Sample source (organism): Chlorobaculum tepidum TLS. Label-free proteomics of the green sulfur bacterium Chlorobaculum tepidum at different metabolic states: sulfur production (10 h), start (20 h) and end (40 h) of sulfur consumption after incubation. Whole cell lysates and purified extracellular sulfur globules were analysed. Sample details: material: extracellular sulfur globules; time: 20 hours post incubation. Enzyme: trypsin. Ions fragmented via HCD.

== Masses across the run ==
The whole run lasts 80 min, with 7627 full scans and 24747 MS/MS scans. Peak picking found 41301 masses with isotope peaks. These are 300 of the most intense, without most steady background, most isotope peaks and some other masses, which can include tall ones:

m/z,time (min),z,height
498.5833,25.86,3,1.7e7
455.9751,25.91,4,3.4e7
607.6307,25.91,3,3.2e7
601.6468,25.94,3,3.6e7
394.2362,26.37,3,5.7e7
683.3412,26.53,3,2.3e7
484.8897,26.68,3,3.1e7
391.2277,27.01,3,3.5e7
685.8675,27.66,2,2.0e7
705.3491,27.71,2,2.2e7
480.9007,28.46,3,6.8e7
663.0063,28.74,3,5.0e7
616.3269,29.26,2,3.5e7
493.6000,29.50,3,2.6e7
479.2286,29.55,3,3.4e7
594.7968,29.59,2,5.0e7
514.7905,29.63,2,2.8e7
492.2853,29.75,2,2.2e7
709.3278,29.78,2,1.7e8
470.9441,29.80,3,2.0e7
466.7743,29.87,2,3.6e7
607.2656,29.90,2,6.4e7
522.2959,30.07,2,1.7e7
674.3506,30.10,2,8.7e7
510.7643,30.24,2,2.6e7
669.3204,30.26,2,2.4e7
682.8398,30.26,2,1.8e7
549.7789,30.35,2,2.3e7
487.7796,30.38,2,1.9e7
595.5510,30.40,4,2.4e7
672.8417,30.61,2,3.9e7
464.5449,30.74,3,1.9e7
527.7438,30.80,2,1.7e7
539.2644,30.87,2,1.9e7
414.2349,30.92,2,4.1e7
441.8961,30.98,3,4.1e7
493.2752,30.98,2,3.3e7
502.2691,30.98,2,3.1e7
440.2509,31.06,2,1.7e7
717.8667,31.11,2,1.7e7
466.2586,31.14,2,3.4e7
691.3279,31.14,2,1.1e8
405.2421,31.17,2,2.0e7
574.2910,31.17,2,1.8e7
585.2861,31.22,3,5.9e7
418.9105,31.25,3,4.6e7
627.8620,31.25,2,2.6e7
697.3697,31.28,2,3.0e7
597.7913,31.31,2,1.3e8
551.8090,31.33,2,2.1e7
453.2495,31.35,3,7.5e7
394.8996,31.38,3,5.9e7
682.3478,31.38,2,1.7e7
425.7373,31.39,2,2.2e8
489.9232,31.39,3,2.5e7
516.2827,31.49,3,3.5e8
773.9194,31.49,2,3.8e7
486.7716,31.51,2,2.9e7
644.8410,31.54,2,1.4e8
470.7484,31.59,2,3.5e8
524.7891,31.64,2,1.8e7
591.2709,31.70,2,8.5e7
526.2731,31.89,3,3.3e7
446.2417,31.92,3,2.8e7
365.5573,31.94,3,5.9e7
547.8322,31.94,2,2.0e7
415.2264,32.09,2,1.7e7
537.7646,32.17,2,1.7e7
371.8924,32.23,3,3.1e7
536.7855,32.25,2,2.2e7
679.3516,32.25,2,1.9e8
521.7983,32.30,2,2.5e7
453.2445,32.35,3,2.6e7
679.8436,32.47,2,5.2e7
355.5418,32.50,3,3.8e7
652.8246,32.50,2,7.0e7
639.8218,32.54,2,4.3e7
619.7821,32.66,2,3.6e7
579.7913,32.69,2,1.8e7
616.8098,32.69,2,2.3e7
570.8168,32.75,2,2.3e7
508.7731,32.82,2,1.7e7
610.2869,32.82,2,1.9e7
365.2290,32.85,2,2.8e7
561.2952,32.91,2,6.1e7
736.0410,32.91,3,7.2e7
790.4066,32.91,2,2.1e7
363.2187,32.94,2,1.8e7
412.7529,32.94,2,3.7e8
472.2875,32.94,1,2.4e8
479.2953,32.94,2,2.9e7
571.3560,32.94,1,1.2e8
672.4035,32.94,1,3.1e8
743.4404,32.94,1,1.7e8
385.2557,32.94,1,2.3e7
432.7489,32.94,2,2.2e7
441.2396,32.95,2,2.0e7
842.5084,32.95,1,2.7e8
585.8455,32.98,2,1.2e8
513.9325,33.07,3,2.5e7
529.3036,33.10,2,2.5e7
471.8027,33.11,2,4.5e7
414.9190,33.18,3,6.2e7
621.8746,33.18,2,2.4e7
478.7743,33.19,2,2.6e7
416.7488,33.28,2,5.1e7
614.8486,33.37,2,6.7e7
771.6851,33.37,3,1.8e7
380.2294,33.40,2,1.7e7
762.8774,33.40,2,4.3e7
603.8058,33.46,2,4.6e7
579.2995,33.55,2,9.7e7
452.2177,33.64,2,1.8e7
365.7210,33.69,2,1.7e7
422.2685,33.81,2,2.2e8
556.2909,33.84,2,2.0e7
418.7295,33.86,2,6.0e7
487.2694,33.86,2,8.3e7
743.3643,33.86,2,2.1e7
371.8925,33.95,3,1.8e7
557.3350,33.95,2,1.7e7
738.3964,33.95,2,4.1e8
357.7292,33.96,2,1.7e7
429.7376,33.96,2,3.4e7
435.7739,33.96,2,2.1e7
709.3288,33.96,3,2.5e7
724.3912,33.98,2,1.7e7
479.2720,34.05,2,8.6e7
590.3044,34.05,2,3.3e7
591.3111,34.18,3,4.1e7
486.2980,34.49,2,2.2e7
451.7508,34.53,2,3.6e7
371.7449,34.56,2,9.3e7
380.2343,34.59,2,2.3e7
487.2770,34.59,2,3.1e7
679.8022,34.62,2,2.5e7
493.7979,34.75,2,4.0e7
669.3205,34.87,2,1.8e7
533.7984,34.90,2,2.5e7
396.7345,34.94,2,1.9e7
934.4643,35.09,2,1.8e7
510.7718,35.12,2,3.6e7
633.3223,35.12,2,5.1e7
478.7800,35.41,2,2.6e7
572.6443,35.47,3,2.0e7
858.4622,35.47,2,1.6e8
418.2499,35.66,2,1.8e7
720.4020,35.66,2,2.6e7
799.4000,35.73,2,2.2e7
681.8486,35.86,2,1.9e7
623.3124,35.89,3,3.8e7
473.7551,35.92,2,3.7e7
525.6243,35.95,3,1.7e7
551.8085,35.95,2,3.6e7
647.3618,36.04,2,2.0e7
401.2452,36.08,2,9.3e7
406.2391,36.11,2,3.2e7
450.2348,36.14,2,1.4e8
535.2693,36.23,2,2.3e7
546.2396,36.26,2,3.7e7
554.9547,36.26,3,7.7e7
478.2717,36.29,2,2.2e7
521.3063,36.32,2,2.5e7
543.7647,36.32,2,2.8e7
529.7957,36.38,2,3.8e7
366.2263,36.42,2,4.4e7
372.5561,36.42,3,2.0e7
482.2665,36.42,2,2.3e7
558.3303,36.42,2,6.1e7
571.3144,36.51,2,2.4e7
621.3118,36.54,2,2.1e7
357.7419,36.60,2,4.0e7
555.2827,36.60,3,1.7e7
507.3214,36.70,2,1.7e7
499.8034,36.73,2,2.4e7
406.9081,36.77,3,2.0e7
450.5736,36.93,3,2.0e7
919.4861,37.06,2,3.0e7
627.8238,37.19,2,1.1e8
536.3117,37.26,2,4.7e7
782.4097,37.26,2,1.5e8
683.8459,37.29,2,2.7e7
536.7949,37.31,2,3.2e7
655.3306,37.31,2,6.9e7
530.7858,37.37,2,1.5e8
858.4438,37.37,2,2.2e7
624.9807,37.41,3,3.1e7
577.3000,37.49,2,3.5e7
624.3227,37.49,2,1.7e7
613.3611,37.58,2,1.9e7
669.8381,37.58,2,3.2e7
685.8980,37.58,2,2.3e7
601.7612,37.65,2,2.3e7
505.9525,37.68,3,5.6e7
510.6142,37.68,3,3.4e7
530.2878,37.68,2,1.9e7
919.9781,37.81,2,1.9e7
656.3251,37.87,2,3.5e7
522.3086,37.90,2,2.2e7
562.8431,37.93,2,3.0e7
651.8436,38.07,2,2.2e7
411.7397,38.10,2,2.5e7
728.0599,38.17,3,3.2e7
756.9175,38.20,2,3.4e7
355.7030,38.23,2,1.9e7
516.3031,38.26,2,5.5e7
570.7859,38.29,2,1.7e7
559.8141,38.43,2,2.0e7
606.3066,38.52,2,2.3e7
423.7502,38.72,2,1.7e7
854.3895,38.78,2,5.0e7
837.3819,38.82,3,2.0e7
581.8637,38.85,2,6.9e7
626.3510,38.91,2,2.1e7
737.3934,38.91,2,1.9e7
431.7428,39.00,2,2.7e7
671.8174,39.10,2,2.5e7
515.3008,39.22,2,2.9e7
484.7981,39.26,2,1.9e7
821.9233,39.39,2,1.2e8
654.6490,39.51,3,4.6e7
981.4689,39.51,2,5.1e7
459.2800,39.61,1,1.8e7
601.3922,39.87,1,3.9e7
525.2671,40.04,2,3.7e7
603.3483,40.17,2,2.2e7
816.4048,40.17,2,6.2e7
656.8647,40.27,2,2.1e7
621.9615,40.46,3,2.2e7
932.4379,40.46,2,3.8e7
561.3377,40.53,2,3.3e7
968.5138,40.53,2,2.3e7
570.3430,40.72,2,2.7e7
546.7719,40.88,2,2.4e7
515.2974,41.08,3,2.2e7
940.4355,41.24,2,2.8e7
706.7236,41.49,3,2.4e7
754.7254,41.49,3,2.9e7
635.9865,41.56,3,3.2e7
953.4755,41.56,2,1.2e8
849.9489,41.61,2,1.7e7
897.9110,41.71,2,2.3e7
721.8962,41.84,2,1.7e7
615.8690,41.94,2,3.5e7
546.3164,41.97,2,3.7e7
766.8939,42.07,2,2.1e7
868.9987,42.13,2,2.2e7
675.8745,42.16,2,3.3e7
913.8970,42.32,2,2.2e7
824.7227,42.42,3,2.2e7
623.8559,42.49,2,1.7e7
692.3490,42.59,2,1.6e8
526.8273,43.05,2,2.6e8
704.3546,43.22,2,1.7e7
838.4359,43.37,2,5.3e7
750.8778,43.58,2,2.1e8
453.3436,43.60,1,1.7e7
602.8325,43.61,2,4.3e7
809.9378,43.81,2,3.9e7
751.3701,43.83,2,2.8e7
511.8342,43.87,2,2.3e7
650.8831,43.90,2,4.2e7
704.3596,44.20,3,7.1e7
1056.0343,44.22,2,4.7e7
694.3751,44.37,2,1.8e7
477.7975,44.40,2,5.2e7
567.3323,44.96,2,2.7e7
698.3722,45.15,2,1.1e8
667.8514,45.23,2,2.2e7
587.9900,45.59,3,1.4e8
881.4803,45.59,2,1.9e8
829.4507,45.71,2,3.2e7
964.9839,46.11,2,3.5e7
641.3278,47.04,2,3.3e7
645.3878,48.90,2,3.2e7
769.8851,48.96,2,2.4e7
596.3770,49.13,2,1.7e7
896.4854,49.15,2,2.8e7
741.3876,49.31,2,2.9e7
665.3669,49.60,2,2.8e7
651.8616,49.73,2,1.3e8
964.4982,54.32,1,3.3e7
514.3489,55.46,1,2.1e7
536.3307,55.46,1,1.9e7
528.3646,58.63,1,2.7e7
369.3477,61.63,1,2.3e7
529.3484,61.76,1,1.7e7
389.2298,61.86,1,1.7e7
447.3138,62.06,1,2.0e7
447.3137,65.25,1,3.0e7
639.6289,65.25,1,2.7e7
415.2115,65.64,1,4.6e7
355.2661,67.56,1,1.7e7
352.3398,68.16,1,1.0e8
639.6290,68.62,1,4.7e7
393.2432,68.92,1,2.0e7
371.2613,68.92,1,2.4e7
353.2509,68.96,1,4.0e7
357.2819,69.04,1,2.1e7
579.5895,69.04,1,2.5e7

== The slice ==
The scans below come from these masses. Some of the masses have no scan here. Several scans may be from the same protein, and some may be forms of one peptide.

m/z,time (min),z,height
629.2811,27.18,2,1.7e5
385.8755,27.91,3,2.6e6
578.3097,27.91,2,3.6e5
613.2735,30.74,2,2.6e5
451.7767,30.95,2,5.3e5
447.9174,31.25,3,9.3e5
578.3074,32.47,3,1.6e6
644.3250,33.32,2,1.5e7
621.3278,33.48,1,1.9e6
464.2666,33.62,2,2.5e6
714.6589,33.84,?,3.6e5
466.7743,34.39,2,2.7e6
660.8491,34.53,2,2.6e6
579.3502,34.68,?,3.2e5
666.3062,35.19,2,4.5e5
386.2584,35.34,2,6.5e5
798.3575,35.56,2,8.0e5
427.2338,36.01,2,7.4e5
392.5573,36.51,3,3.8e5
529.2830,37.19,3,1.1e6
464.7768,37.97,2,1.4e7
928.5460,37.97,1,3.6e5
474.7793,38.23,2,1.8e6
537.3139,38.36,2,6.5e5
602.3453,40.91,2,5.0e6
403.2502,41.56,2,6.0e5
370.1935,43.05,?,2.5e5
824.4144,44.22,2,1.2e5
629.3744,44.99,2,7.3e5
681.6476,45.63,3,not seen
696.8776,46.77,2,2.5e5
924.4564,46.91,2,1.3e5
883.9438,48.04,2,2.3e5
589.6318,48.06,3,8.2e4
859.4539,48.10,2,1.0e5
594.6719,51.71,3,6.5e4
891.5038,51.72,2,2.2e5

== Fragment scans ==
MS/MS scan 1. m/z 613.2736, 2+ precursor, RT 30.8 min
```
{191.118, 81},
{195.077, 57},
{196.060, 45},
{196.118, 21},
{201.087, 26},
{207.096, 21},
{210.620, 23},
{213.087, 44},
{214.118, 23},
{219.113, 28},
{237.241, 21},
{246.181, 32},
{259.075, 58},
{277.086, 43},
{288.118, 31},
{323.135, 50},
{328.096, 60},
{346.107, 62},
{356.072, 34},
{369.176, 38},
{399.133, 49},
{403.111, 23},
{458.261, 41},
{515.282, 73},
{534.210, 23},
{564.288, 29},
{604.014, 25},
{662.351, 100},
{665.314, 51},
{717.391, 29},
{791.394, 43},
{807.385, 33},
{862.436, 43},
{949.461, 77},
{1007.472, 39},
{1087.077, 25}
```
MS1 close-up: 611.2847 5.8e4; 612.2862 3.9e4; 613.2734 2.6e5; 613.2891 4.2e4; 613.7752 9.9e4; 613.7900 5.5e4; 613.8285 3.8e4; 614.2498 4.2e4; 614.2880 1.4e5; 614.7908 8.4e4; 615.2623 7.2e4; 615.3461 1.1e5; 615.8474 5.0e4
Peak labels: 246.181: y2 +VK; 458.261: y4 +PD; 515.282: y5 +G; 662.351: y6 +F; 791.394: y7 +E; 862.436: y8 +A; 949.461: y9 +S; 277.086: b2 +EM(ox); 213.087: b2-CH4SO; 259.075: b2-H2O; 346.107: b3-H2O; 288.118: SAE internal; 369.176: GPDV internal
Peptide: EM(ox)SAEFGPDVK
Estimated confidence: very strong
Alternative assignments: n/a
Source protein: Lipoprotein (CT1380, Q8KCN3)

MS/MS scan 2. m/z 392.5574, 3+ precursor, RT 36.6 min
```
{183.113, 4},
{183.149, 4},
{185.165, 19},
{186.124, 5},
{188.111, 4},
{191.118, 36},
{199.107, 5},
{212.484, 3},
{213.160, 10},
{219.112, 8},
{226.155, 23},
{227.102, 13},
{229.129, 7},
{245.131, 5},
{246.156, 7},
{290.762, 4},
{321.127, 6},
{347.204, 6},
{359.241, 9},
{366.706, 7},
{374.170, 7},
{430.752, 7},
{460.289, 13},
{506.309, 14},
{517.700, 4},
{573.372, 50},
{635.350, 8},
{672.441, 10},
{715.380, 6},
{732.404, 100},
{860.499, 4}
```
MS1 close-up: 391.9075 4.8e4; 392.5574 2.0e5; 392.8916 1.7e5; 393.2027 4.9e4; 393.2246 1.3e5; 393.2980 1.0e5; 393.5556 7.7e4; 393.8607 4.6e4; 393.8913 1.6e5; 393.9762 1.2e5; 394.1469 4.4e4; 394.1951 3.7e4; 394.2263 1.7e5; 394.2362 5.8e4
Peak labels: 246.156: y2 +AR; 359.241: y3 +L; 506.309: y4 +F; 635.350: y5 +E; 732.404: y6 +P; 366.706: y6^2+; 860.499: y7 +K; 430.752: y7^2+; 219.112: b2 +FA; 229.129: y2-NH3; 715.380: y6-NH3; 191.118: a2; 199.107: PE-CO internal; 226.155: PK internal; 227.102: PE internal; 374.170: PEF internal
Peptide: FAPKPEFLAR
Estimated confidence: very strong
Alternative assignments: n/a
Source protein: Lipid-A-disaccharide synthase (lpxB, Q8KFP2)
Apparently also in the isolation window: IVLITAR/2 at m/z 393.27, with 213.160: b2; 347.204: y3; 460.289: y4; 573.372: y5; 672.441: y6

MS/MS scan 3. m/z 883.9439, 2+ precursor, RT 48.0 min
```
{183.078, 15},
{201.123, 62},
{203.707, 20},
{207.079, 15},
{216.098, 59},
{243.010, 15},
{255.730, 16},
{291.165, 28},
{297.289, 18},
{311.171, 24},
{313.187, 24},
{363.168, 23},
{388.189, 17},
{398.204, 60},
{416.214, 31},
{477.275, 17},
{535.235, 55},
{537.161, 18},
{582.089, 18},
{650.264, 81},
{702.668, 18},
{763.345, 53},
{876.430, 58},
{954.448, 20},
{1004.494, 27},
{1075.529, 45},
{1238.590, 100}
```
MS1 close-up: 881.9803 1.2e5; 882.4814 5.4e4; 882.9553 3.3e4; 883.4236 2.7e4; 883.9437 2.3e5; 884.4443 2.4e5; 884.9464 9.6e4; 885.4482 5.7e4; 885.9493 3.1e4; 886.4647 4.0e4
Peak labels: 291.165: y3 +SGK; 535.235: y5 +DE; 650.264: y6 +D; 763.345: y7 +I; 876.430: y8 +L; 1004.494: y9 +Q; 1075.529: y10 +A; 1238.590: y11 +Y; 201.123: b2 +SL; 416.214: b4 +SQ; 398.204: b4-H2O; 216.098: SQ internal; 313.187: AQL internal; 363.168: YAQ internal
Peptide: SLSQIYAQLIDDESGK
Estimated confidence: very strong
Alternative assignments: n/a
Source protein: Large ribosomal subunit protein uL18 (rplR, Q8KAI7)

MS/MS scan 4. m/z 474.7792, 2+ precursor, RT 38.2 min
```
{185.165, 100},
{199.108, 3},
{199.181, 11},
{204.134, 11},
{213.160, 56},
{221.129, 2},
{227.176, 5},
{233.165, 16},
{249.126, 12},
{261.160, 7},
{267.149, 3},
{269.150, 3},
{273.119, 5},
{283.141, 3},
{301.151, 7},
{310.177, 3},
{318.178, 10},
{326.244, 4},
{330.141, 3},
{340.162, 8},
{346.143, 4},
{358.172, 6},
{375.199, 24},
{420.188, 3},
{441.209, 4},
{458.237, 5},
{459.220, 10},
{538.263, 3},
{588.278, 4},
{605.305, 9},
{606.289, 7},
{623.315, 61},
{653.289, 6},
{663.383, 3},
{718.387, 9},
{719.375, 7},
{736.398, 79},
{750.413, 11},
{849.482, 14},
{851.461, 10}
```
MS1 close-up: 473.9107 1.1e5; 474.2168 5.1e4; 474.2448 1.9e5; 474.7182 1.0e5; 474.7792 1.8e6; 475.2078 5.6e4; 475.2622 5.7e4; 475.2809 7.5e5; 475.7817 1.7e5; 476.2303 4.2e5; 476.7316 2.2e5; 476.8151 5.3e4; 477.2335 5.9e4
Peak labels: 204.134: y2 +GK; 318.178: y3 +N; 375.199: y4 +G; 623.315: y6 +FT; 736.398: y7 +L; 849.482: y8 +L; 213.160: b2 +VL; 326.244: b3 +L; 301.151: y3-NH3; 358.172: y4-NH3; 458.237: y5-H2O; 459.220: y5-NH3; 605.305: y6-H2O; 606.289: y6-NH3; 718.387: y7-H2O; 719.375: y7-NH3; 185.165: a2; 199.181: LL-CO internal; 221.129: FT-CO internal; 227.176: LL internal; 233.165: LF-CO internal; 249.126: FT internal; 261.160: LF internal; 273.119: TGN internal; 330.141: TGNG internal; 420.188: FTGN internal
Peptide: VLLFTGNGK
Estimated confidence: very strong
Alternative assignments: n/a
Source protein: corrinoid adenosyltransferase (btuR, Q8KDV3)

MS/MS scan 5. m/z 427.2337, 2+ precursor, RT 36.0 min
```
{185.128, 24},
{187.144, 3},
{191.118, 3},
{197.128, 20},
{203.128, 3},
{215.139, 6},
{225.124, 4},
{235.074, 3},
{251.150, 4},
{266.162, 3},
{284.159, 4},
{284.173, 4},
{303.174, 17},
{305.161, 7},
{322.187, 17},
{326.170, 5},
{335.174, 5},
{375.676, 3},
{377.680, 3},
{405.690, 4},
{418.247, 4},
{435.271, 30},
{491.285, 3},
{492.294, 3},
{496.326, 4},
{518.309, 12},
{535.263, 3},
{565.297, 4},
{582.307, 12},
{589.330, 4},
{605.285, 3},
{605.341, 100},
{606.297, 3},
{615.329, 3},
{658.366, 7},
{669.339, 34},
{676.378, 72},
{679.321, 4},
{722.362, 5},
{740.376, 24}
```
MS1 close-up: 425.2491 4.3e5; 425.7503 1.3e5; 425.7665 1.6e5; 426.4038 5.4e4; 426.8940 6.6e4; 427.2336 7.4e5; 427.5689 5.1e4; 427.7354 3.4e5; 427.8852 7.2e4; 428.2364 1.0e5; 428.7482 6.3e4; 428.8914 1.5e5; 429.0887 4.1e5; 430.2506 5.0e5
Peak labels: 322.187: y2 +FR; 435.271: y3 +L; 582.307: y4 +M(ox); 669.339: y5 +S; 335.174: y5^2+; 740.376: y6 +A; 185.128: b2 +LA; 305.161: y2-NH3; 418.247: y3-NH3; 518.309: y4-CH4SO; 605.341: y5-CH4SO; 303.174: y5-CH4SO^2+; 326.170: y5-H2O^2+; 676.378: y6-CH4SO; 722.362: y6-H2O
Peptide: LASM(ox)LFR
Estimated confidence: very strong
Alternative assignments: n/a
Source protein: Glycosyl hydrolase, family 65 (CT0838, Q8KE52)

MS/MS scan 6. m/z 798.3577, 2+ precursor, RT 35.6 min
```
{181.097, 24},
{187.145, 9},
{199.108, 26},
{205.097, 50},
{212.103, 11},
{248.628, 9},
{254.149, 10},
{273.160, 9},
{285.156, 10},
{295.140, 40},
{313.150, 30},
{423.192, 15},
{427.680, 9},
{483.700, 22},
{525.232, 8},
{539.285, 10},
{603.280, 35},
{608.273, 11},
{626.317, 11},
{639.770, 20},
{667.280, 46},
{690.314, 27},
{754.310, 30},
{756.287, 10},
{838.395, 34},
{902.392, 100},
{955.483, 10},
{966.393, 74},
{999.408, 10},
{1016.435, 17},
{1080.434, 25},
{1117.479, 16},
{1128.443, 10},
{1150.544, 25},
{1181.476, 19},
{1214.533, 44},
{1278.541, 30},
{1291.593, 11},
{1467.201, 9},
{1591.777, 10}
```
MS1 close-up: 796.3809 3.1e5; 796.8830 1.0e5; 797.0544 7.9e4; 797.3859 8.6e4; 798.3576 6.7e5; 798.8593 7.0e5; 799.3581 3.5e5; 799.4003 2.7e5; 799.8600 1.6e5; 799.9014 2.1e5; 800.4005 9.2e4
Peak labels: 423.192: y3 +M(ox)EK; 667.280: y5 +PM(ox); 754.310: y6 +S; 966.393: y8 +PD; 483.700: y8^2+; 1080.434: y9 +N; 1181.476: y10 +T; 1278.541: y11 +P; 639.770: y11^2+; 205.097: b2 +GF; 603.280: y5-CH4SO; 690.314: y6-CH4SO; 902.392: y8-CH4SO; 1016.435: y9-CH4SO; 1117.479: y10-CH4SO; 1214.533: y11-CH4SO; 295.140: PTN-H2O internal; 313.150: PTN internal; 525.232: PTNPD internal
Peptide: GFLPTNPDSPM(ox)M(ox)EK
Estimated confidence: very strong
Alternative assignments: n/a
Source protein: corrinoid adenosyltransferase (btuR, Q8KDV3)

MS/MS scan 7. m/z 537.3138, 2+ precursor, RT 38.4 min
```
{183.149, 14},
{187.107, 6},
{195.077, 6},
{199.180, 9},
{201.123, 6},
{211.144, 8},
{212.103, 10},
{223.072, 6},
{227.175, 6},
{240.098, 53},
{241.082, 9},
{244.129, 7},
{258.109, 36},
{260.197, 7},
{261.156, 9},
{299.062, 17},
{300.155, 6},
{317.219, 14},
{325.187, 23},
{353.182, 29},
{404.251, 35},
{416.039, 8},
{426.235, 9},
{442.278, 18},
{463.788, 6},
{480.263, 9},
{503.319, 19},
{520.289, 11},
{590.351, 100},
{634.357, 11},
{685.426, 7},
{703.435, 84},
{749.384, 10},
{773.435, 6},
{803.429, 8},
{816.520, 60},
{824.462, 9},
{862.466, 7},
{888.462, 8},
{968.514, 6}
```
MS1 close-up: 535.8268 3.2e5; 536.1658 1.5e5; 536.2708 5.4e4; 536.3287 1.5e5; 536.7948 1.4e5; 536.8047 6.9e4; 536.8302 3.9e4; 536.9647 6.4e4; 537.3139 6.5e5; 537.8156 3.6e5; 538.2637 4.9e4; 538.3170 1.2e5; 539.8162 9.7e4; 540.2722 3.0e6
Peak labels: 260.197: y2 +LK; 317.219: y3 +G; 404.251: y4 +S; 503.319: y5 +V; 590.351: y6 +S; 703.435: y7 +L; 816.520: y8 +I; 258.109: b2 +EQ; 685.426: y7-H2O; 463.788: y9-H2O^2+; 240.098: b2-H2O; 241.082: b2-NH3; 353.182: b3-H2O; 187.107: SV internal; 199.180: IL-CO internal; 201.123: LS internal; 227.175: IL internal; 244.129: VSG internal
Peptide: EQILSVSGLK
Estimated confidence: very strong
Alternative assignments: n/a
Source protein: Peptide ABC transporter, ATP-binding protein (CT1645, Q8KBY7)
Apparently also in the isolation window: AIDAM(ox)IPIGR/2 at m/z 536.79, with 300.155: b3; 442.278: y4; 773.435: y7; 888.462: y8

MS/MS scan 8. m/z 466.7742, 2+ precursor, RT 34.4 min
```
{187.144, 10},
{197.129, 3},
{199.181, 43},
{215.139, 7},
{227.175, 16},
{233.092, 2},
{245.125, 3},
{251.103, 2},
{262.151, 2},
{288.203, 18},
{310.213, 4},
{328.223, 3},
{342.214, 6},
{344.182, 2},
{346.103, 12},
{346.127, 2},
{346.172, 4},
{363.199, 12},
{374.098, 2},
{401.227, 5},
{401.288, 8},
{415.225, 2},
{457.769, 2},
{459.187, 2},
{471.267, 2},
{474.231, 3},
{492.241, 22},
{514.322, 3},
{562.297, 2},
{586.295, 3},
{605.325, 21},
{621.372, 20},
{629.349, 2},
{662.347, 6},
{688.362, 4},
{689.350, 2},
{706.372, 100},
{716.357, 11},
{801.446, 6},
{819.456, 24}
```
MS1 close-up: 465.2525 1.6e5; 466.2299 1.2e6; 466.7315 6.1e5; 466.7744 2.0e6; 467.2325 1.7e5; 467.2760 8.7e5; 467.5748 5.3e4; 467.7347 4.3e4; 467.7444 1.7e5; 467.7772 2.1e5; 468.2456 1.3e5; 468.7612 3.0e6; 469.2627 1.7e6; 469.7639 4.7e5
Peak labels: 262.151: y2 +SR; 363.199: y3 +T; 492.241: y4 +E; 605.325: y5 +L; 706.372: y6 +T; 819.456: y7 +L; 227.175: b2 +IL; 328.223: b3 +T; 245.125: y2-NH3; 346.172: y3-NH3; 474.231: y4-H2O; 688.362: y6-H2O; 689.350: y6-NH3; 801.446: y7-H2O; 401.227: y7-H2O^2+; 310.213: b3-H2O; 199.181: a2; 457.769: parent-H2O^2+; 187.144: LT-CO internal; 197.129: LT-H2O internal; 215.139: LT internal; 344.182: TLE internal
Peptide: ILTLETSR
Estimated confidence: very strong
Alternative assignments: n/a
Source protein: Glycosyl hydrolase, family 65 (CT0838, Q8KE52)

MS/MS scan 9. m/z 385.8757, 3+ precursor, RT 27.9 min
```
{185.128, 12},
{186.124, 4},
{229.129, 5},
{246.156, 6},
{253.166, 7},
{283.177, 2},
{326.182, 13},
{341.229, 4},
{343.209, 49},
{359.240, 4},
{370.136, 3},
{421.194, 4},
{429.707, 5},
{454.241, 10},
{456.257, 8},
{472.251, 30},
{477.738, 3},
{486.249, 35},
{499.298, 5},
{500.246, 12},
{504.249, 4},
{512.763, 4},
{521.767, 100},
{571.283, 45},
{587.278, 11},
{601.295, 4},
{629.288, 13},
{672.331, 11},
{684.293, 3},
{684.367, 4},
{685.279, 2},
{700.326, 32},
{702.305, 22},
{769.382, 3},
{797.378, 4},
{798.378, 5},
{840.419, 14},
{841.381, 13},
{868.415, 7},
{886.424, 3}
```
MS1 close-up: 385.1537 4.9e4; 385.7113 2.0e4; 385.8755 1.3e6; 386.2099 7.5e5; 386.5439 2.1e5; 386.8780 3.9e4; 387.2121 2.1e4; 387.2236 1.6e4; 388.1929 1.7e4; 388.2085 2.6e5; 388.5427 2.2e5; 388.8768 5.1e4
Peak labels: 246.156: y2 +AR; 343.209: y3 +P; 472.251: y4 +E; 587.278: y5 +D; 702.305: y6 +D; 429.707: y7^2+ +R; 486.249: y8^2+ +L; 521.767: y9^2+ +A; 185.128: b2 +IA; 684.367: b6; 229.129: y2-NH3; 326.182: y3-NH3; 454.241: y4-H2O; 684.293: y6-H2O; 685.279: y6-NH3; 841.381: y7-NH3; 421.194: y7-NH3^2+; 477.738: y8-NH3^2+; 512.763: y9-H2O^2+; 341.229: ALR internal; 456.257: ALRD internal; 500.246: LRDD internal
Peptide: IALRDDEPAR
Estimated confidence: very strong
Alternative assignments: n/a
Source protein: Glycosyl hydrolase, family 65 (CT0838, Q8KE52)

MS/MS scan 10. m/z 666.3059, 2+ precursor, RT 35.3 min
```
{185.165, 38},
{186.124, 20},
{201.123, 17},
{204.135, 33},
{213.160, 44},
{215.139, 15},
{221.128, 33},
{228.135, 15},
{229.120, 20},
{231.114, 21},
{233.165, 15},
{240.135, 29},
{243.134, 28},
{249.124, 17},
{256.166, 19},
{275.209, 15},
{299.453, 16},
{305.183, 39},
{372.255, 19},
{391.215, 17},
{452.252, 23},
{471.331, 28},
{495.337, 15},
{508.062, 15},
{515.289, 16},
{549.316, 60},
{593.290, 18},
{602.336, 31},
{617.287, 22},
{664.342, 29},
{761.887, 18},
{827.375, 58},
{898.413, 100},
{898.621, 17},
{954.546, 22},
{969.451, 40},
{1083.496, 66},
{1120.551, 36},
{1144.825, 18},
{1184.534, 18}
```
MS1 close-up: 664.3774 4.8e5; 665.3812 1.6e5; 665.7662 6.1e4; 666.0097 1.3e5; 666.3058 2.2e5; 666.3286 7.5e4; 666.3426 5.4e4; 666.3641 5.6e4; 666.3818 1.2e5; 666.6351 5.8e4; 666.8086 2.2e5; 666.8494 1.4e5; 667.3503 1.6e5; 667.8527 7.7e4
Peak labels: none
Peptide: none found

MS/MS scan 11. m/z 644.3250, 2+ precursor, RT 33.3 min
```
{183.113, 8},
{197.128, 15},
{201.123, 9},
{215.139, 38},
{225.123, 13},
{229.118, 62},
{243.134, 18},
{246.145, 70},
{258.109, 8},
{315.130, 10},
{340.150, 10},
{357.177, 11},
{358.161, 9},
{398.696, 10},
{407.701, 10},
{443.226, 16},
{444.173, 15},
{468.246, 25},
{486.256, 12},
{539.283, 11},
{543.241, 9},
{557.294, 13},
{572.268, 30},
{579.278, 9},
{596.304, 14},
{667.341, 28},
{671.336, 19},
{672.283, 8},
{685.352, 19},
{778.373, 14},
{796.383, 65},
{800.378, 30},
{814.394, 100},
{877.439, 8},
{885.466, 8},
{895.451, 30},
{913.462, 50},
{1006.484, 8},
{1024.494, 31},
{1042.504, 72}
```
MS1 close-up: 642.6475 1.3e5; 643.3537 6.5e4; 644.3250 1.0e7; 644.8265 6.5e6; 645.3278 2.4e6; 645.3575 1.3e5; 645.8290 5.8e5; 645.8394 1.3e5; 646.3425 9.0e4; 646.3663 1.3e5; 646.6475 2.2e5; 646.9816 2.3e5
Peak labels: 246.145: y2 +LN; 243.134: b2 +EL; 486.256: b4 +KD; 557.294: b5 +A; 685.352: b7 +GA; 814.394: b8 +E; 407.701: b8^2+; 913.462: b9 +V; 1042.504: b10 +E; 229.118: y2-NH3; 357.177: y3-H2O; 358.161: y3-NH3; 225.123: b2-H2O; 468.246: b4-H2O; 539.283: b5-H2O; 596.304: b6-H2O; 667.341: b7-H2O; 796.383: b8-H2O; 398.696: b8-H2O^2+; 895.451: b9-H2O; 1024.494: b10-H2O; 215.139: a2; 885.466: a9; 258.109: GAE internal; 315.130: DAGA internal
Peptide: ELKDAGAEVELN
Estimated confidence: very strong
Alternative assignments: n/a
Source protein: Large ribosomal subunit protein bL12 (rplL, Q8KG16)

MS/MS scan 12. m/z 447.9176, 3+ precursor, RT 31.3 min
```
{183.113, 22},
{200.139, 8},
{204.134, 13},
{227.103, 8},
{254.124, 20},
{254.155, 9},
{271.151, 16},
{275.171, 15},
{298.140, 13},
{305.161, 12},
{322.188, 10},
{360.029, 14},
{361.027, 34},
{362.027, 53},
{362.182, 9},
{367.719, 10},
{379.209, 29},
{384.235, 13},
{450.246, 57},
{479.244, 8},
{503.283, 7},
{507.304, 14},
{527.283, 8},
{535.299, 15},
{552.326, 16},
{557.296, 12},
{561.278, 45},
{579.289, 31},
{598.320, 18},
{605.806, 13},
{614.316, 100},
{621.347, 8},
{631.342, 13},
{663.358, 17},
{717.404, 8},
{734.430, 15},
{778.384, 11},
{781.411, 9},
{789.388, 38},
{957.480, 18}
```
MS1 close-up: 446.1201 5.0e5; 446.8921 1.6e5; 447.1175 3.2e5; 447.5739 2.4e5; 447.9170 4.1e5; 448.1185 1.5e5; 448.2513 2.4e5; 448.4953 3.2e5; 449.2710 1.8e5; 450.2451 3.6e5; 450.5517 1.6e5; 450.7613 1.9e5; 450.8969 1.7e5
Peak labels: 204.134: y2 +GK; 275.171: y3 +A; 503.283: y5 +EV; 631.342: y6 +Q; 527.283: b5; 598.320: b6 +A; 614.316: y6-NH3; 298.140: APE internal
Peptide: KTAPEALQEVAGK
Estimated confidence: very strong
Alternative assignments: n/a
Source protein: Glycosyl hydrolase, family 65 (CT0838, Q8KE52)

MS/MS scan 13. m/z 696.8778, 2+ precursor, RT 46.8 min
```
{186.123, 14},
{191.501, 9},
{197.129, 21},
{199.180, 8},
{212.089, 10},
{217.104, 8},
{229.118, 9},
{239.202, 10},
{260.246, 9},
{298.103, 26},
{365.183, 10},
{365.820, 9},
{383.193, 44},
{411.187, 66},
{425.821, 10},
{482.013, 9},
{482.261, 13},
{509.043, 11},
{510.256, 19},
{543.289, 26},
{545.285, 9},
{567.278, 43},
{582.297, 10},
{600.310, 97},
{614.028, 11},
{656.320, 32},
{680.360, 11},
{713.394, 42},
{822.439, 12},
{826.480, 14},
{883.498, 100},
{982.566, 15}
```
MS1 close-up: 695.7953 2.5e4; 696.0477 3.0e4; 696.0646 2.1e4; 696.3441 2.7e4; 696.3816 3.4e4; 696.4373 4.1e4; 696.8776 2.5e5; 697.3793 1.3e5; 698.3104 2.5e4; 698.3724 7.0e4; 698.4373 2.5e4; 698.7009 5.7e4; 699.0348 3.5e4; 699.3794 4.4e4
Peak labels: 543.289: y6; 600.310: y7 +G; 713.394: y8 +L; 826.480: y9 +L; 883.498: y10 +G; 982.566: y11 +V; 298.103: b3 +(pyro)-QGE; 411.187: b4 +I; 510.256: b5 +V; 567.278: b6 +G; 680.360: b7 +L; 186.123: y2-H2O; 383.193: a4; 482.261: a5
Peptide: (pyro)-QGEIVGLLGPNGAGK
Estimated confidence: very strong
Alternative assignments: n/a
Source protein: ABC transporter, ATP-binding protein (CT1901, Q8KB88)

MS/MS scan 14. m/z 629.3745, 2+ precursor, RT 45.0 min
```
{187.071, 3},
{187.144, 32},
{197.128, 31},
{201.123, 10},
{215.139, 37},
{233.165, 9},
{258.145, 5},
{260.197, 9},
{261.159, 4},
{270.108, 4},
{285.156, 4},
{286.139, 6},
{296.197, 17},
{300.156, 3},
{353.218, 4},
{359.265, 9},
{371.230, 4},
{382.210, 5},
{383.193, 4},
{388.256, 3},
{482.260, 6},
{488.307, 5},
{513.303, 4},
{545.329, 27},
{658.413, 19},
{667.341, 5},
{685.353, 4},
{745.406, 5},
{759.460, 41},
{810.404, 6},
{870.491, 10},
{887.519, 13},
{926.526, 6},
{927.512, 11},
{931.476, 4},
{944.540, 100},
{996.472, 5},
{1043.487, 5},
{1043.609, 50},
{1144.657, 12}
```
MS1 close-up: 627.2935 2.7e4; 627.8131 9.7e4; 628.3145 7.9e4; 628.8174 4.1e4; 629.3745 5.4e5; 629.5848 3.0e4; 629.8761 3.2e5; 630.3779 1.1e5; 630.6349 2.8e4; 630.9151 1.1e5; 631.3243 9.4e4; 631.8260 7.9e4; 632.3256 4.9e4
Peak labels: 260.197: y2 +LK; 359.265: y3 +V; 488.307: y4 +E; 545.329: y5 +G; 658.413: y6 +L; 759.460: y7 +T; 887.519: y8 +Q; 944.540: y9 +G; 1043.609: y10 +V; 1144.657: y11 +T; 215.139: b2 +LT; 371.230: b4 +VG; 870.491: y8-NH3; 926.526: y9-H2O; 927.512: y9-NH3; 513.303: y10-H2O^2+; 197.128: b2-H2O; 296.197: b3-H2O; 353.218: b4-H2O; 482.260: b5-NH3; 187.144: a2; 187.071: GE internal; 201.123: TV internal; 258.145: TVG internal; 285.156: VGQ internal; 286.139: GEV internal; 300.156: LGE internal
Peptide: LTVGQTLGEVLK
Estimated confidence: very strong
Alternative assignments: n/a
Source protein: Peptide ABC transporter, ATP-binding protein (CT1645, Q8KBY7)

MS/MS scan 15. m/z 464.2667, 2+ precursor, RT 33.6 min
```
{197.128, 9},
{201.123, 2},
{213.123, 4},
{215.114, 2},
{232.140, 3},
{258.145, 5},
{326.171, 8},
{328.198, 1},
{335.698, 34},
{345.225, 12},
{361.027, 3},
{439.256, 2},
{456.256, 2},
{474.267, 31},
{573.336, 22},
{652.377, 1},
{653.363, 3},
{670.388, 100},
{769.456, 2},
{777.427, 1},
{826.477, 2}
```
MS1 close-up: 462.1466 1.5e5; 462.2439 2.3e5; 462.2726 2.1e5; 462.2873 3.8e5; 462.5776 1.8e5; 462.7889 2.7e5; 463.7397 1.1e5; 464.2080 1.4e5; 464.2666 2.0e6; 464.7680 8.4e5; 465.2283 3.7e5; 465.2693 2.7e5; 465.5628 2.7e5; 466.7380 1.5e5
Peak labels: 232.140: y2 +GR; 345.225: y3 +I; 474.267: y4 +E; 573.336: y5 +V; 670.388: y6 +P; 335.698: y6^2+; 769.456: y7 +V; 826.477: y8 +G; 258.145: b3 +TGV; 215.114: y2-NH3; 328.198: y3-NH3; 456.256: y4-H2O; 652.377: y6-H2O; 653.363: y6-NH3; 197.128: VP internal; 326.171: PVE internal; 439.256: PVEI internal
Peptide: TGVPVEIGR
Estimated confidence: very strong
Alternative assignments: n/a
Source protein: Glycosyl hydrolase, family 65 (CT0838, Q8KE52)

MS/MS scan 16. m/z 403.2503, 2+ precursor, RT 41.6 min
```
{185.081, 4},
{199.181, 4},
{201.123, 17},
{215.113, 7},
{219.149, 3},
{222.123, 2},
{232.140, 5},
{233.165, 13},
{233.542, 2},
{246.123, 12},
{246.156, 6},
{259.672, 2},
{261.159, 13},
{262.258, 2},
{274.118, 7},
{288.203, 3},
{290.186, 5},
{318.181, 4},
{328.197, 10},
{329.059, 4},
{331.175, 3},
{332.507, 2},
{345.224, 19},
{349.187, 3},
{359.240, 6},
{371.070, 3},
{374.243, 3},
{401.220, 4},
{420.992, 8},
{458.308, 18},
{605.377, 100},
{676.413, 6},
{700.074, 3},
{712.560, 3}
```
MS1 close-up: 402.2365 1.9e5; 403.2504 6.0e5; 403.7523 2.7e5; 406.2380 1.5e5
Peak labels: 232.140: y2 +GR; 345.224: y3 +L; 458.308: y4 +L; 605.377: y5 +F; 201.123: b2 +TV; 215.113: y2-NH3; 328.197: y3-NH3; 233.165: FL-CO internal; 261.159: FL internal; 374.243: FLL internal
Peptide: TVFLLGR
Estimated confidence: very strong
Alternative assignments: n/a
Source protein: Lipid-A-disaccharide synthase (lpxB, Q8KFP2)

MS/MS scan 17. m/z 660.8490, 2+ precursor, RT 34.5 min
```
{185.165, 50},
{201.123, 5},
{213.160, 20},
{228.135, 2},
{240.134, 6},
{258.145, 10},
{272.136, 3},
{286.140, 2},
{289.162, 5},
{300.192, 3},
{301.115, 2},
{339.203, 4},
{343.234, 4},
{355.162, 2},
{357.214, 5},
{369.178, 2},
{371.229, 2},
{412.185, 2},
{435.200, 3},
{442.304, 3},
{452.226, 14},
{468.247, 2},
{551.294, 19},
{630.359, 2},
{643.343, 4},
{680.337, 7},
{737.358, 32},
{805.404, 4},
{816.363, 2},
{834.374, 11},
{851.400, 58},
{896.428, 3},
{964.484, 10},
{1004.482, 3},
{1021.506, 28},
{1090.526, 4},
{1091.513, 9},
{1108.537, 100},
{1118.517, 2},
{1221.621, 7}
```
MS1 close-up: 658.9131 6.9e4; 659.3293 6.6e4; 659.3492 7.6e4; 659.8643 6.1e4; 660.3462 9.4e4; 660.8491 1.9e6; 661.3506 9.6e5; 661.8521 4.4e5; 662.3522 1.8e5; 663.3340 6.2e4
Peak labels: 289.162: y2 +NR; 452.226: y3 +Y; 551.294: y4 +V; 680.337: y5 +E; 737.358: y6 +G; 369.178: y6^2+; 851.400: y7 +N; 964.484: y8 +L; 1021.506: y9 +G; 1108.537: y10 +S; 1221.621: y11 +L; 213.160: b2 +VL; 300.192: b3 +S; 357.214: b4 +G; 272.136: y2-NH3; 435.200: y3-NH3; 834.374: y7-NH3; 1004.482: y9-NH3; 1090.526: y10-H2O; 1091.513: y10-NH3; 339.203: b4-H2O; 185.165: a2; 201.123: LS internal; 228.135: LN internal; 240.134: LSG-H2O internal; 258.145: LSG internal; 286.140: GEV internal; 301.115: NGE internal; 371.229: LSGL internal
Peptide: VLSGLNGEVYNR
Estimated confidence: very strong
Alternative assignments: n/a
Source protein: Glycosyl hydrolase, family 65 (CT0838, Q8KE52)

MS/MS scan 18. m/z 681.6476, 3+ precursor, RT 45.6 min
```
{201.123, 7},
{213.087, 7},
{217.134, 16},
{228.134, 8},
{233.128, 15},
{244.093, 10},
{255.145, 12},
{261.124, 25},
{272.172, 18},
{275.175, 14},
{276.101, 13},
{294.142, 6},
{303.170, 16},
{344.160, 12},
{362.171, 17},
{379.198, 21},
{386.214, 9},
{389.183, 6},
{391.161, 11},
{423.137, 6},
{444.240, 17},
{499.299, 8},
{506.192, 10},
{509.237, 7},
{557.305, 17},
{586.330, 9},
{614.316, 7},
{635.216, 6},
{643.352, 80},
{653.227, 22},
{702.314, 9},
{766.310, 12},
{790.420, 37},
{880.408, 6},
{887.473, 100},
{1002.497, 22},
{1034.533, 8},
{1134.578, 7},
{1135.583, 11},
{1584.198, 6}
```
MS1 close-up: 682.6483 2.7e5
Peak labels: 272.172: y2 +PR; 386.214: y3 +N; 499.299: y4 +L; 586.330: y5 +S; 643.352: y6 +G; 790.420: y7 +F; 887.473: y8 +P; 444.240: y8^2+; 1002.497: y9 +D; 506.192: b4; 653.227: b5 +M(ox); 766.310: b6 +I; 255.145: y2-NH3; 213.087: b2-H2O; 635.216: b5-H2O; 702.314: b6-CH4SO; 201.123: SL internal; 228.134: LN internal; 244.093: QD internal; 276.101: M(ox)Q internal; 389.183: QM(ox)I internal; 391.161: FQD internal; 423.137: M(ox)QM(ox) internal
Peptide: TEM(ox)QM(ox)IFQDPFGSLNPR
Estimated confidence: very strong
Alternative assignments: n/a
Source protein: Peptide ABC transporter, ATP-binding protein (CT1645, Q8KBY7)

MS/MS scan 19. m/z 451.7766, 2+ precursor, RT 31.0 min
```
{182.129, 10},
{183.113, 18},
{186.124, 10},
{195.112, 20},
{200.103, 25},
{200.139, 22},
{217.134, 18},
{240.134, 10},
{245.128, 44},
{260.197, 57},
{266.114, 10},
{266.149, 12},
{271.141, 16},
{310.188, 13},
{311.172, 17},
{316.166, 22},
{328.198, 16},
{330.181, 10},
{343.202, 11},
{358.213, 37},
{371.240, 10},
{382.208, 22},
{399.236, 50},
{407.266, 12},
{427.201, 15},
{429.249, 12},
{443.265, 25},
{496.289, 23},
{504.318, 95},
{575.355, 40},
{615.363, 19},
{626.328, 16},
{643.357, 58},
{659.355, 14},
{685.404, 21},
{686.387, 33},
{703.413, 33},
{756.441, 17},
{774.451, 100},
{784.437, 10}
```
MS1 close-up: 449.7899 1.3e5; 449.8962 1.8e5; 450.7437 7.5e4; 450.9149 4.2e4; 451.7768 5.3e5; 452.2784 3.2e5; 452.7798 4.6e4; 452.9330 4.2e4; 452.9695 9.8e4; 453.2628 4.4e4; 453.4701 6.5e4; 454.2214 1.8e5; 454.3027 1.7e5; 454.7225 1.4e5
Peak labels: 260.197: y2 +LK; 407.266: y3 +F; 504.318: y4 +P; 575.355: y5 +A; 703.413: y6 +Q; 774.451: y7 +A; 200.139: b2 +KA; 328.198: b3 +Q; 399.236: b4 +A; 496.289: b5 +P; 643.357: b6 +F; 756.441: b7 +L; 686.387: y6-NH3; 182.129: b2-H2O; 183.113: b2-NH3; 310.188: b3-H2O; 311.172: b3-NH3; 382.208: b4-NH3; 240.134: b5-NH3^2+; 626.328: b6-NH3; 371.240: a4; 615.363: a6; 443.265: parent-NH3^2+; 200.103: AQ internal; 217.134: PF-CO internal; 245.128: PF internal; 271.141: AQA internal; 316.166: APF internal; 358.213: PFL internal; 429.249: APFL internal
Peptide: KAQAPFLK
Estimated confidence: very strong
Alternative assignments: n/a
Source protein: DUF3352 domain-containing protein (CT1613, Q8KC16)

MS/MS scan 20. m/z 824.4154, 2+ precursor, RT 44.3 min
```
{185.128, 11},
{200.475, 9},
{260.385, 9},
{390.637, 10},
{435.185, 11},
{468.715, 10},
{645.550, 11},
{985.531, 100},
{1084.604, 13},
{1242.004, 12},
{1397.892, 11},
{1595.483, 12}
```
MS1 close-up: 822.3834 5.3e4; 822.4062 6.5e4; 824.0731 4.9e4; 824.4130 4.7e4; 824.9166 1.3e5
Peak labels: 985.531: y9; 1084.604: y10 +V; 435.185: b4
Peptide: TAFDEVPAELETVAR
Estimated confidence: weak
Alternative assignments: n/a
Source protein: ABC transporter, permease protein (CT0669, Q8KEL9), if the peptide is right

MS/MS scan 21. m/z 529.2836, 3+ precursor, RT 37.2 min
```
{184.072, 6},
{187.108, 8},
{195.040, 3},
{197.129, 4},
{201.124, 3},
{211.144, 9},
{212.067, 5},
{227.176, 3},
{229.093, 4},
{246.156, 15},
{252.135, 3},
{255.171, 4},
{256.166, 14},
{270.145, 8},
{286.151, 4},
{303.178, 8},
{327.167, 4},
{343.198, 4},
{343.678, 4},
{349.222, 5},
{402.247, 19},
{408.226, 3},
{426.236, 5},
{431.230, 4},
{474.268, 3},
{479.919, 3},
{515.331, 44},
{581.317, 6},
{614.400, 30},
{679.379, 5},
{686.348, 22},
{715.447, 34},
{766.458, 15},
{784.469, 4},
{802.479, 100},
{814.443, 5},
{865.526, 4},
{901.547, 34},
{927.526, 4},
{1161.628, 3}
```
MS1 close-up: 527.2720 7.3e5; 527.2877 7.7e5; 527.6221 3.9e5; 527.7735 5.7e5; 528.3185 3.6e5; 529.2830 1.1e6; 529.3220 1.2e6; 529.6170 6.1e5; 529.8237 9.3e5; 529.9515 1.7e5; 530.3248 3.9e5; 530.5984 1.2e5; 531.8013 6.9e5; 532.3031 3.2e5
Peak labels: 246.156: y2 +AR; 474.268: y4 +LD; 686.348: y6 +PD; 343.678: y6^2+; 814.443: y7 +K; 927.526: y8 +L; 1161.628: y10 +YA; 581.317: y10^2+; 679.379: y12^2+ +PV; 229.093: b2 +NN; 212.067: b2-NH3
Peptide: NNPVYALKPDLDAR
Estimated confidence: very strong
Alternative assignments: n/a
Source protein: DsrH protein (dsrH, Q8KE35)

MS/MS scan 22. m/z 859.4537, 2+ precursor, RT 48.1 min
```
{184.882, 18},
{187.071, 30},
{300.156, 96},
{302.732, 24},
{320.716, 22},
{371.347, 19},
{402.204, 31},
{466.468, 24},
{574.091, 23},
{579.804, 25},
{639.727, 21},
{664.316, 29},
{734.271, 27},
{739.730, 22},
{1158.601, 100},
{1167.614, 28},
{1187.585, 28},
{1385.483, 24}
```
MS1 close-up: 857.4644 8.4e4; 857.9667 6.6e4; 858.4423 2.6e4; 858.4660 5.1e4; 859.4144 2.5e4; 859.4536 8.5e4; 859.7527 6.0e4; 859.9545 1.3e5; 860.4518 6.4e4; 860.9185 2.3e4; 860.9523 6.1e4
Peak labels: none
Peptide: no confident match

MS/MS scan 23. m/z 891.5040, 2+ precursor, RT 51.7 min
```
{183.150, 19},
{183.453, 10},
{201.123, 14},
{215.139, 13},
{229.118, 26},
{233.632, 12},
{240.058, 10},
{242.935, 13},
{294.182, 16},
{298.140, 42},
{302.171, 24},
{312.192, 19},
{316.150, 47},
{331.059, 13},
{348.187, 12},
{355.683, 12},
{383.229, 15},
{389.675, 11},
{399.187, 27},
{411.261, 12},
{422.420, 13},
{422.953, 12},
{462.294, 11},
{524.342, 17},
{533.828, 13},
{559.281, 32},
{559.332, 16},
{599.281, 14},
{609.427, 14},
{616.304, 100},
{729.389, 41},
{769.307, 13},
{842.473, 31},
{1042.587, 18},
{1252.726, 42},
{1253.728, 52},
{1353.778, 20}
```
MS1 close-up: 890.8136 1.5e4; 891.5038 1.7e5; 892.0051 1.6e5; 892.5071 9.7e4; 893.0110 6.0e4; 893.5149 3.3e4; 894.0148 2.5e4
Peak labels: 348.187: y4; 559.281: y6 +PN; 616.304: y7 +G; 729.389: y8 +L; 842.473: y9 +L; 1042.587: y11 +TV; 1252.726: y13 +PL; 1353.778: y14 +T; 229.118: b2 +LD; 316.150: b3 +S; 599.281: y7-NH3; 298.140: b3-H2O; 201.123: a2; 215.139: IT internal; 294.182: ITP-H2O internal; 302.171: SIT internal; 312.192: ITP internal; 411.261: PLTV internal; 524.342: PLTVL internal; 1253.728: y13 13C
Peptide: LDSITPLTVLLGPNGSGK
Estimated confidence: very strong
Alternative assignments: n/a
Source protein: Uncharacterized protein (CT0909, Q8KDY5)

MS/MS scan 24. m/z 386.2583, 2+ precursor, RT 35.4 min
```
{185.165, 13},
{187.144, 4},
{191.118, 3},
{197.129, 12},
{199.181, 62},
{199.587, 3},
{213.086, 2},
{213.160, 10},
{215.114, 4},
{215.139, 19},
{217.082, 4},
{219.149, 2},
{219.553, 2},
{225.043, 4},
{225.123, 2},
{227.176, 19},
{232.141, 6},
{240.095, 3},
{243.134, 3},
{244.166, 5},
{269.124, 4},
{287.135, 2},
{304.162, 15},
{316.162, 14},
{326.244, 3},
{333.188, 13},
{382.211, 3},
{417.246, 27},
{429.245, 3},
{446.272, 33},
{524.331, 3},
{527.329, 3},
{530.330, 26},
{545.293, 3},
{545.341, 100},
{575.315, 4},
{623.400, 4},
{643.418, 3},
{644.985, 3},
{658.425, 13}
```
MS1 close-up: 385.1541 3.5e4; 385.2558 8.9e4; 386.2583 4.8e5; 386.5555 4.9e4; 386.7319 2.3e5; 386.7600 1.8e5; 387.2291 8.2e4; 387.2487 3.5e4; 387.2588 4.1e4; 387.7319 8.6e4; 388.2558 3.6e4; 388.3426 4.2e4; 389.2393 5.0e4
Peak labels: 232.141: y2 +GR; 333.188: y3 +T; 446.272: y4 +L; 545.341: y5 +V; 658.425: y6 +I; 227.176: b2 +II; 326.244: b3 +V; 215.114: y2-NH3; 316.162: y3-NH3; 429.245: y4-NH3; 527.329: y5-H2O; 199.181: a2; 185.165: IV-CO internal; 187.144: LT-CO internal; 197.129: LT-H2O internal; 213.160: IV internal; 215.139: LT internal
Peptide: IIVLTGR
Estimated confidence: very strong
Alternative assignments: n/a
Source protein: corrinoid adenosyltransferase (btuR, Q8KDV3)

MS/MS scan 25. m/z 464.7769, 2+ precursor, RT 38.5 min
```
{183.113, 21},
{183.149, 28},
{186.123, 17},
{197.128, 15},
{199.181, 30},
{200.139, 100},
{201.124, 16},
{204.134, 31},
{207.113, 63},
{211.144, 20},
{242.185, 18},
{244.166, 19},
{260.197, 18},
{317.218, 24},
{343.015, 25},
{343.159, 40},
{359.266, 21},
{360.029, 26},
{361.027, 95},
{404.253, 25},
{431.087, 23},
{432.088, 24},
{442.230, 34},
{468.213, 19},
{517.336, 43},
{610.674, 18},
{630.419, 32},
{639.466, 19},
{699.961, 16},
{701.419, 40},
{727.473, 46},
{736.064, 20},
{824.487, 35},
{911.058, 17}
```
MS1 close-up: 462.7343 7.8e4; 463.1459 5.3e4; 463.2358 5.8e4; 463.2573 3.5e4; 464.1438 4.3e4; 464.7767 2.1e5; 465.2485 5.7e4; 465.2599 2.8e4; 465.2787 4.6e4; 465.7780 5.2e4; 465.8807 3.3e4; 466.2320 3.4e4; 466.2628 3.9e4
Peak labels: 204.134: y2 +GK; 317.218: y3 +L; 404.253: y4 +S; 517.336: y5 +L; 630.419: y6 +L; 727.473: y7 +P; 186.123: y2-H2O
Peptide: NSPLLSLGK
Estimated confidence: very strong
Alternative assignments: n/a
Source protein: DUF3352 domain-containing protein (CT1613, Q8KC16)

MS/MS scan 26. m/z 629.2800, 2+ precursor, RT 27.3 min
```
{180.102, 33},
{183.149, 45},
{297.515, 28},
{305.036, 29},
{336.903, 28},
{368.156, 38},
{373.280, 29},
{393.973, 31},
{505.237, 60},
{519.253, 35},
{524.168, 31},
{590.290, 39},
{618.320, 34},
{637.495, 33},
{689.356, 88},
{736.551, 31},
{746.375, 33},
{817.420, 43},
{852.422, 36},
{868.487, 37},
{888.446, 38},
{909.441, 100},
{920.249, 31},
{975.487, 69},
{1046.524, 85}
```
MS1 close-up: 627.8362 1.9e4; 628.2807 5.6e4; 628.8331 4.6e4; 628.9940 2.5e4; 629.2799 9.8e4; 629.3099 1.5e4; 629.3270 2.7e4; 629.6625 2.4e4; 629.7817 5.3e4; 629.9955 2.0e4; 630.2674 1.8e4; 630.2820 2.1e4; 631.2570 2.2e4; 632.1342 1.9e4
Peak labels: 505.237: y5; 618.320: y6 +L; 689.356: y7 +A; 852.422: y8 +Y; 909.441: y9 +G
Peptide: NSM(ox)GYALSGGER
Estimated confidence: strong
Alternative assignments: n/a
Source protein: ABC transporter, ATP-binding protein (CT1901, Q8KB88)

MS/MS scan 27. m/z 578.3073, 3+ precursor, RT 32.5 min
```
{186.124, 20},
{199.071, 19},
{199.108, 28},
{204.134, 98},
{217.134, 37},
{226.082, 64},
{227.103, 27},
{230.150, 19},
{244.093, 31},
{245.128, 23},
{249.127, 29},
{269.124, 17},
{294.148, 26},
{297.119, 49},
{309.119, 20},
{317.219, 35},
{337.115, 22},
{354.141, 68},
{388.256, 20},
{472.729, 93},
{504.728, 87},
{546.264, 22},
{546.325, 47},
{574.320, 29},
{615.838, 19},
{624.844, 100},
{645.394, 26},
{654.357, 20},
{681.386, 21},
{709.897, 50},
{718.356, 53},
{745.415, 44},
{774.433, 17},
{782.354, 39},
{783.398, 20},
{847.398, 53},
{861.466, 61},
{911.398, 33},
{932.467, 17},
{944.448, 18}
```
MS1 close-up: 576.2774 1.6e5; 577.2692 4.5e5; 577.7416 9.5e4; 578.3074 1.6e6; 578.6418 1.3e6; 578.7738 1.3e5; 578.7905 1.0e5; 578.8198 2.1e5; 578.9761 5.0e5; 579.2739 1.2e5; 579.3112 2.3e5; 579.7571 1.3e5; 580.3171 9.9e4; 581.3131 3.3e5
Peak labels: 204.134: y2 +GK; 317.219: y3 +I; 388.256: y4 +A; 230.150: y5^2+ +A; 546.325: y6 +S; 645.394: y7 +V; 774.433: y8 +E; 861.466: y9 +S; 574.320: y12^2+ +GTK; 624.844: y13^2+ +T; 681.386: y14^2+ +L; 709.897: y15^2+ +G; 745.415: y16^2+ +A; 244.093: b2 +EN; 186.124: y2-H2O; 615.838: y13-H2O^2+; 226.082: b2-H2O; 297.119: b3-H2O; 354.141: b4-H2O
Peptide: ENAGLTGTKSEVSAAIGK
Estimated confidence: very strong
Alternative assignments: n/a
Source protein: Large ribosomal subunit protein uL18 (rplR, Q8KAI7)

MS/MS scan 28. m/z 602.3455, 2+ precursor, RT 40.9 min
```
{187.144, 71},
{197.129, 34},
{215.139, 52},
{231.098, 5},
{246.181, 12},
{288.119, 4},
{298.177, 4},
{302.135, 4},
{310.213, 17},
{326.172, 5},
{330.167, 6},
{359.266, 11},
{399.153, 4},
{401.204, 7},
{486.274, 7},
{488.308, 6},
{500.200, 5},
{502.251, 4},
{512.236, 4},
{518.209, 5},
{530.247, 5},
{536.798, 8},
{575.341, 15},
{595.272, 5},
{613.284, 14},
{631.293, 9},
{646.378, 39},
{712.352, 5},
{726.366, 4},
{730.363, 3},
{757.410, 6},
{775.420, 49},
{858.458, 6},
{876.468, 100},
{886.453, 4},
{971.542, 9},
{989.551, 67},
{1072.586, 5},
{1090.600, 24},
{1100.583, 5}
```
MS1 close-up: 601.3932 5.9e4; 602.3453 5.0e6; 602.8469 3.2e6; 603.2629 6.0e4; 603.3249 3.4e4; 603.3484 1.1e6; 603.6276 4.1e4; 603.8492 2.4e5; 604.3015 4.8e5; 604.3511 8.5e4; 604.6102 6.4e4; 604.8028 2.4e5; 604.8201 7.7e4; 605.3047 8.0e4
Peak labels: 246.181: y2 +VK; 359.266: y3 +L; 488.308: y4 +E; 575.341: y5 +S; 646.378: y6 +A; 775.420: y7 +E; 876.468: y8 +T; 989.551: y9 +L; 1090.600: y10 +T; 215.139: b2 +LT; 757.410: y7-H2O; 858.458: y8-H2O; 971.542: y9-H2O; 486.274: y9-H2O^2+; 1072.586: y10-H2O; 536.798: y10-H2O^2+; 197.129: b2-H2O; 310.213: b3-H2O; 187.144: a2; 231.098: TE internal; 288.119: EAS internal; 302.135: TEA internal; 330.167: SEL internal; 401.204: ASEL internal
Peptide: LTLTEASELVK
Estimated confidence: very strong
Alternative assignments: n/a
Source protein: Large ribosomal subunit protein bL12 (rplL, Q8KG16)

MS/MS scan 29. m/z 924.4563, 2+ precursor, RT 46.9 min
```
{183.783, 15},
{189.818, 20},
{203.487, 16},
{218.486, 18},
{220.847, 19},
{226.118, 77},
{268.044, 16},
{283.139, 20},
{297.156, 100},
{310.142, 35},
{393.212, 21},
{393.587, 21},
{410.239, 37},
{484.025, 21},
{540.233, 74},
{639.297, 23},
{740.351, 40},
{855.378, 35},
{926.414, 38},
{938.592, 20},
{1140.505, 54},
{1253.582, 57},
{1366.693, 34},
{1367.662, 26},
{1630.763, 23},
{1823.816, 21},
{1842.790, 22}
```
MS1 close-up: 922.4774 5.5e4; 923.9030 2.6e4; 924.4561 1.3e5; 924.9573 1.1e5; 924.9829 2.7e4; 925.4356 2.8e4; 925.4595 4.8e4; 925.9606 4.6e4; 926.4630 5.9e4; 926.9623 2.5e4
Peak labels: 310.142: y2 +M(diox)K; 540.233: y4 +TE; 639.297: y5 +V; 740.351: y6 +T; 855.378: y7 +D; 926.414: y8 +A; 1140.505: y10 +DV; 1253.582: y11 +I; 1366.693: y12 +L; 283.139: b3 +NAP; 226.118: PQ internal; 297.156: APQ internal; 410.239: PQAL internal
Peptide: NAPQALIDVADTVTEM(diox)K
Estimated confidence: strong
Alternative assignments: n/a
Source protein: corrinoid adenosyltransferase (btuR, Q8KDV3)

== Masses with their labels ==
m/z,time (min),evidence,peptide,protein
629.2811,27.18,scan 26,NSM(ox)GYALSGGER,"ABC transporter, ATP-binding protein (Q8KB88)"
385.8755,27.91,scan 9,IALRDDEPAR,"Glycosyl hydrolase, family 65 (Q8KE52)"
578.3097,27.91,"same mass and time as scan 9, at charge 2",IALRDDEPAR,"Glycosyl hydrolase, family 65 (Q8KE52)"
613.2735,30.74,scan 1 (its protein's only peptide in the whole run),EM(ox)SAEFGPDVK,Lipoprotein (Q8KCN3) (rests on one peptide)
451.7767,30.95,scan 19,KAQAPFLK,DUF3352 domain-containing protein (Q8KC16)
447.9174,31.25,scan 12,KTAPEALQEVAGK,"Glycosyl hydrolase, family 65 (Q8KE52)"
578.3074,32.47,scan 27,ENAGLTGTKSEVSAAIGK,rplR
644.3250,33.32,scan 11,ELKDAGAEVELN,rplL
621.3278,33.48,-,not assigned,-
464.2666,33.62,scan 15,TGVPVEIGR,"Glycosyl hydrolase, family 65 (Q8KE52)"
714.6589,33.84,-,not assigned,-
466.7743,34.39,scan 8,ILTLETSR,"Glycosyl hydrolase, family 65 (Q8KE52)"
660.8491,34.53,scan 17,VLSGLNGEVYNR,"Glycosyl hydrolase, family 65 (Q8KE52)"
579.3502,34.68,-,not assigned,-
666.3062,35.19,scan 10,not assigned,-
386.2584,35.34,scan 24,IIVLTGR,btuR
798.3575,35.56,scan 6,GFLPTNPDSPM(ox)M(ox)EK,btuR
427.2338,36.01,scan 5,LASM(ox)LFR,"Glycosyl hydrolase, family 65 (Q8KE52)"
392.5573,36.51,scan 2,FAPKPEFLAR,lpxB
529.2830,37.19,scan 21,NNPVYALKPDLDAR,dsrH
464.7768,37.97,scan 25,NSPLLSLGK,DUF3352 domain-containing protein (Q8KC16)
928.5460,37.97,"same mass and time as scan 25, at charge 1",NSPLLSLGK,DUF3352 domain-containing protein (Q8KC16)
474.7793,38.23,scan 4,VLLFTGNGK,btuR
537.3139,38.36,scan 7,EQILSVSGLK,"Peptide ABC transporter, ATP-binding protein (Q8KBY7)"
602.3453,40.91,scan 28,LTLTEASELVK,rplL
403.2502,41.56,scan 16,TVFLLGR,lpxB
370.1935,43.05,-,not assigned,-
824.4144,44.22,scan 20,TAFDEVPAELETVAR (uncertain),"ABC transporter, permease protein (Q8KEL9), if the peptide is right"
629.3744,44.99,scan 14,LTVGQTLGEVLK,"Peptide ABC transporter, ATP-binding protein (Q8KBY7)"
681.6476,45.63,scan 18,TEM(ox)QM(ox)IFQDPFGSLNPR,"Peptide ABC transporter, ATP-binding protein (Q8KBY7)"
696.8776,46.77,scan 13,(pyro)-QGEIVGLLGPNGAGK,"ABC transporter, ATP-binding protein (Q8KB88)"
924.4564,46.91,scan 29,NAPQALIDVADTVTEM(diox)K,btuR
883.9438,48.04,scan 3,SLSQIYAQLIDDESGK,rplR
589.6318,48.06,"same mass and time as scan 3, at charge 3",SLSQIYAQLIDDESGK,rplR
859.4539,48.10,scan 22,not assigned,-
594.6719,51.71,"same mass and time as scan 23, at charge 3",LDSITPLTVLLGPNGSGK,Uncharacterized protein (Q8KDY5)
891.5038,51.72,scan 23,LDSITPLTVLLGPNGSGK,Uncharacterized protein (Q8KDY5)

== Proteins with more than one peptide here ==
- Scans 2 and 16: 2 peptides of Lipid-A-disaccharide synthase (lpxB, Q8KFP2). These scans cover residues 175-184 and 225-231 of its 382 residues.
- Scans 3 and 27: 2 peptides of Large ribosomal subunit protein uL18 (rplR, Q8KAI7). These scans cover residues 35-50 and 61-78 of its 119 residues.
- Scans 4, 6, 24 and 29: 4 peptides of corrinoid adenosyltransferase (btuR, Q8KDV3). These scans cover residues 6-14, 66-79 and 133-156 of its 174 residues.
- Scans 5, 8, 9, 12, 15 and 17: 6 peptides of Glycosyl hydrolase, family 65 (CT0838, Q8KE52). These scans cover residues 140-147, 174-185, 298-306, 525-531 and 535-557 of its 791 residues.
- Scans 7, 14 and 18: 3 peptides of Peptide ABC transporter, ATP-binding protein (CT1645, Q8KBY7). These scans cover residues 4-13 and 95-123 of its 327 residues.
- Scans 11 and 28: 2 peptides of Large ribosomal subunit protein bL12 (rplL, Q8KG16). These scans cover residues 14-24 and 115-126 of its 126 residues.
- Scans 13 and 26: 2 peptides of ABC transporter, ATP-binding protein (CT1901, Q8KB88). These scans cover residues 32-46 and 135-146 of its 247 residues.
- Scans 19 and 25: 2 peptides of DUF3352 domain-containing protein (CT1613, Q8KC16). These scans cover residues 108-116 and 161-168 of its 358 residues.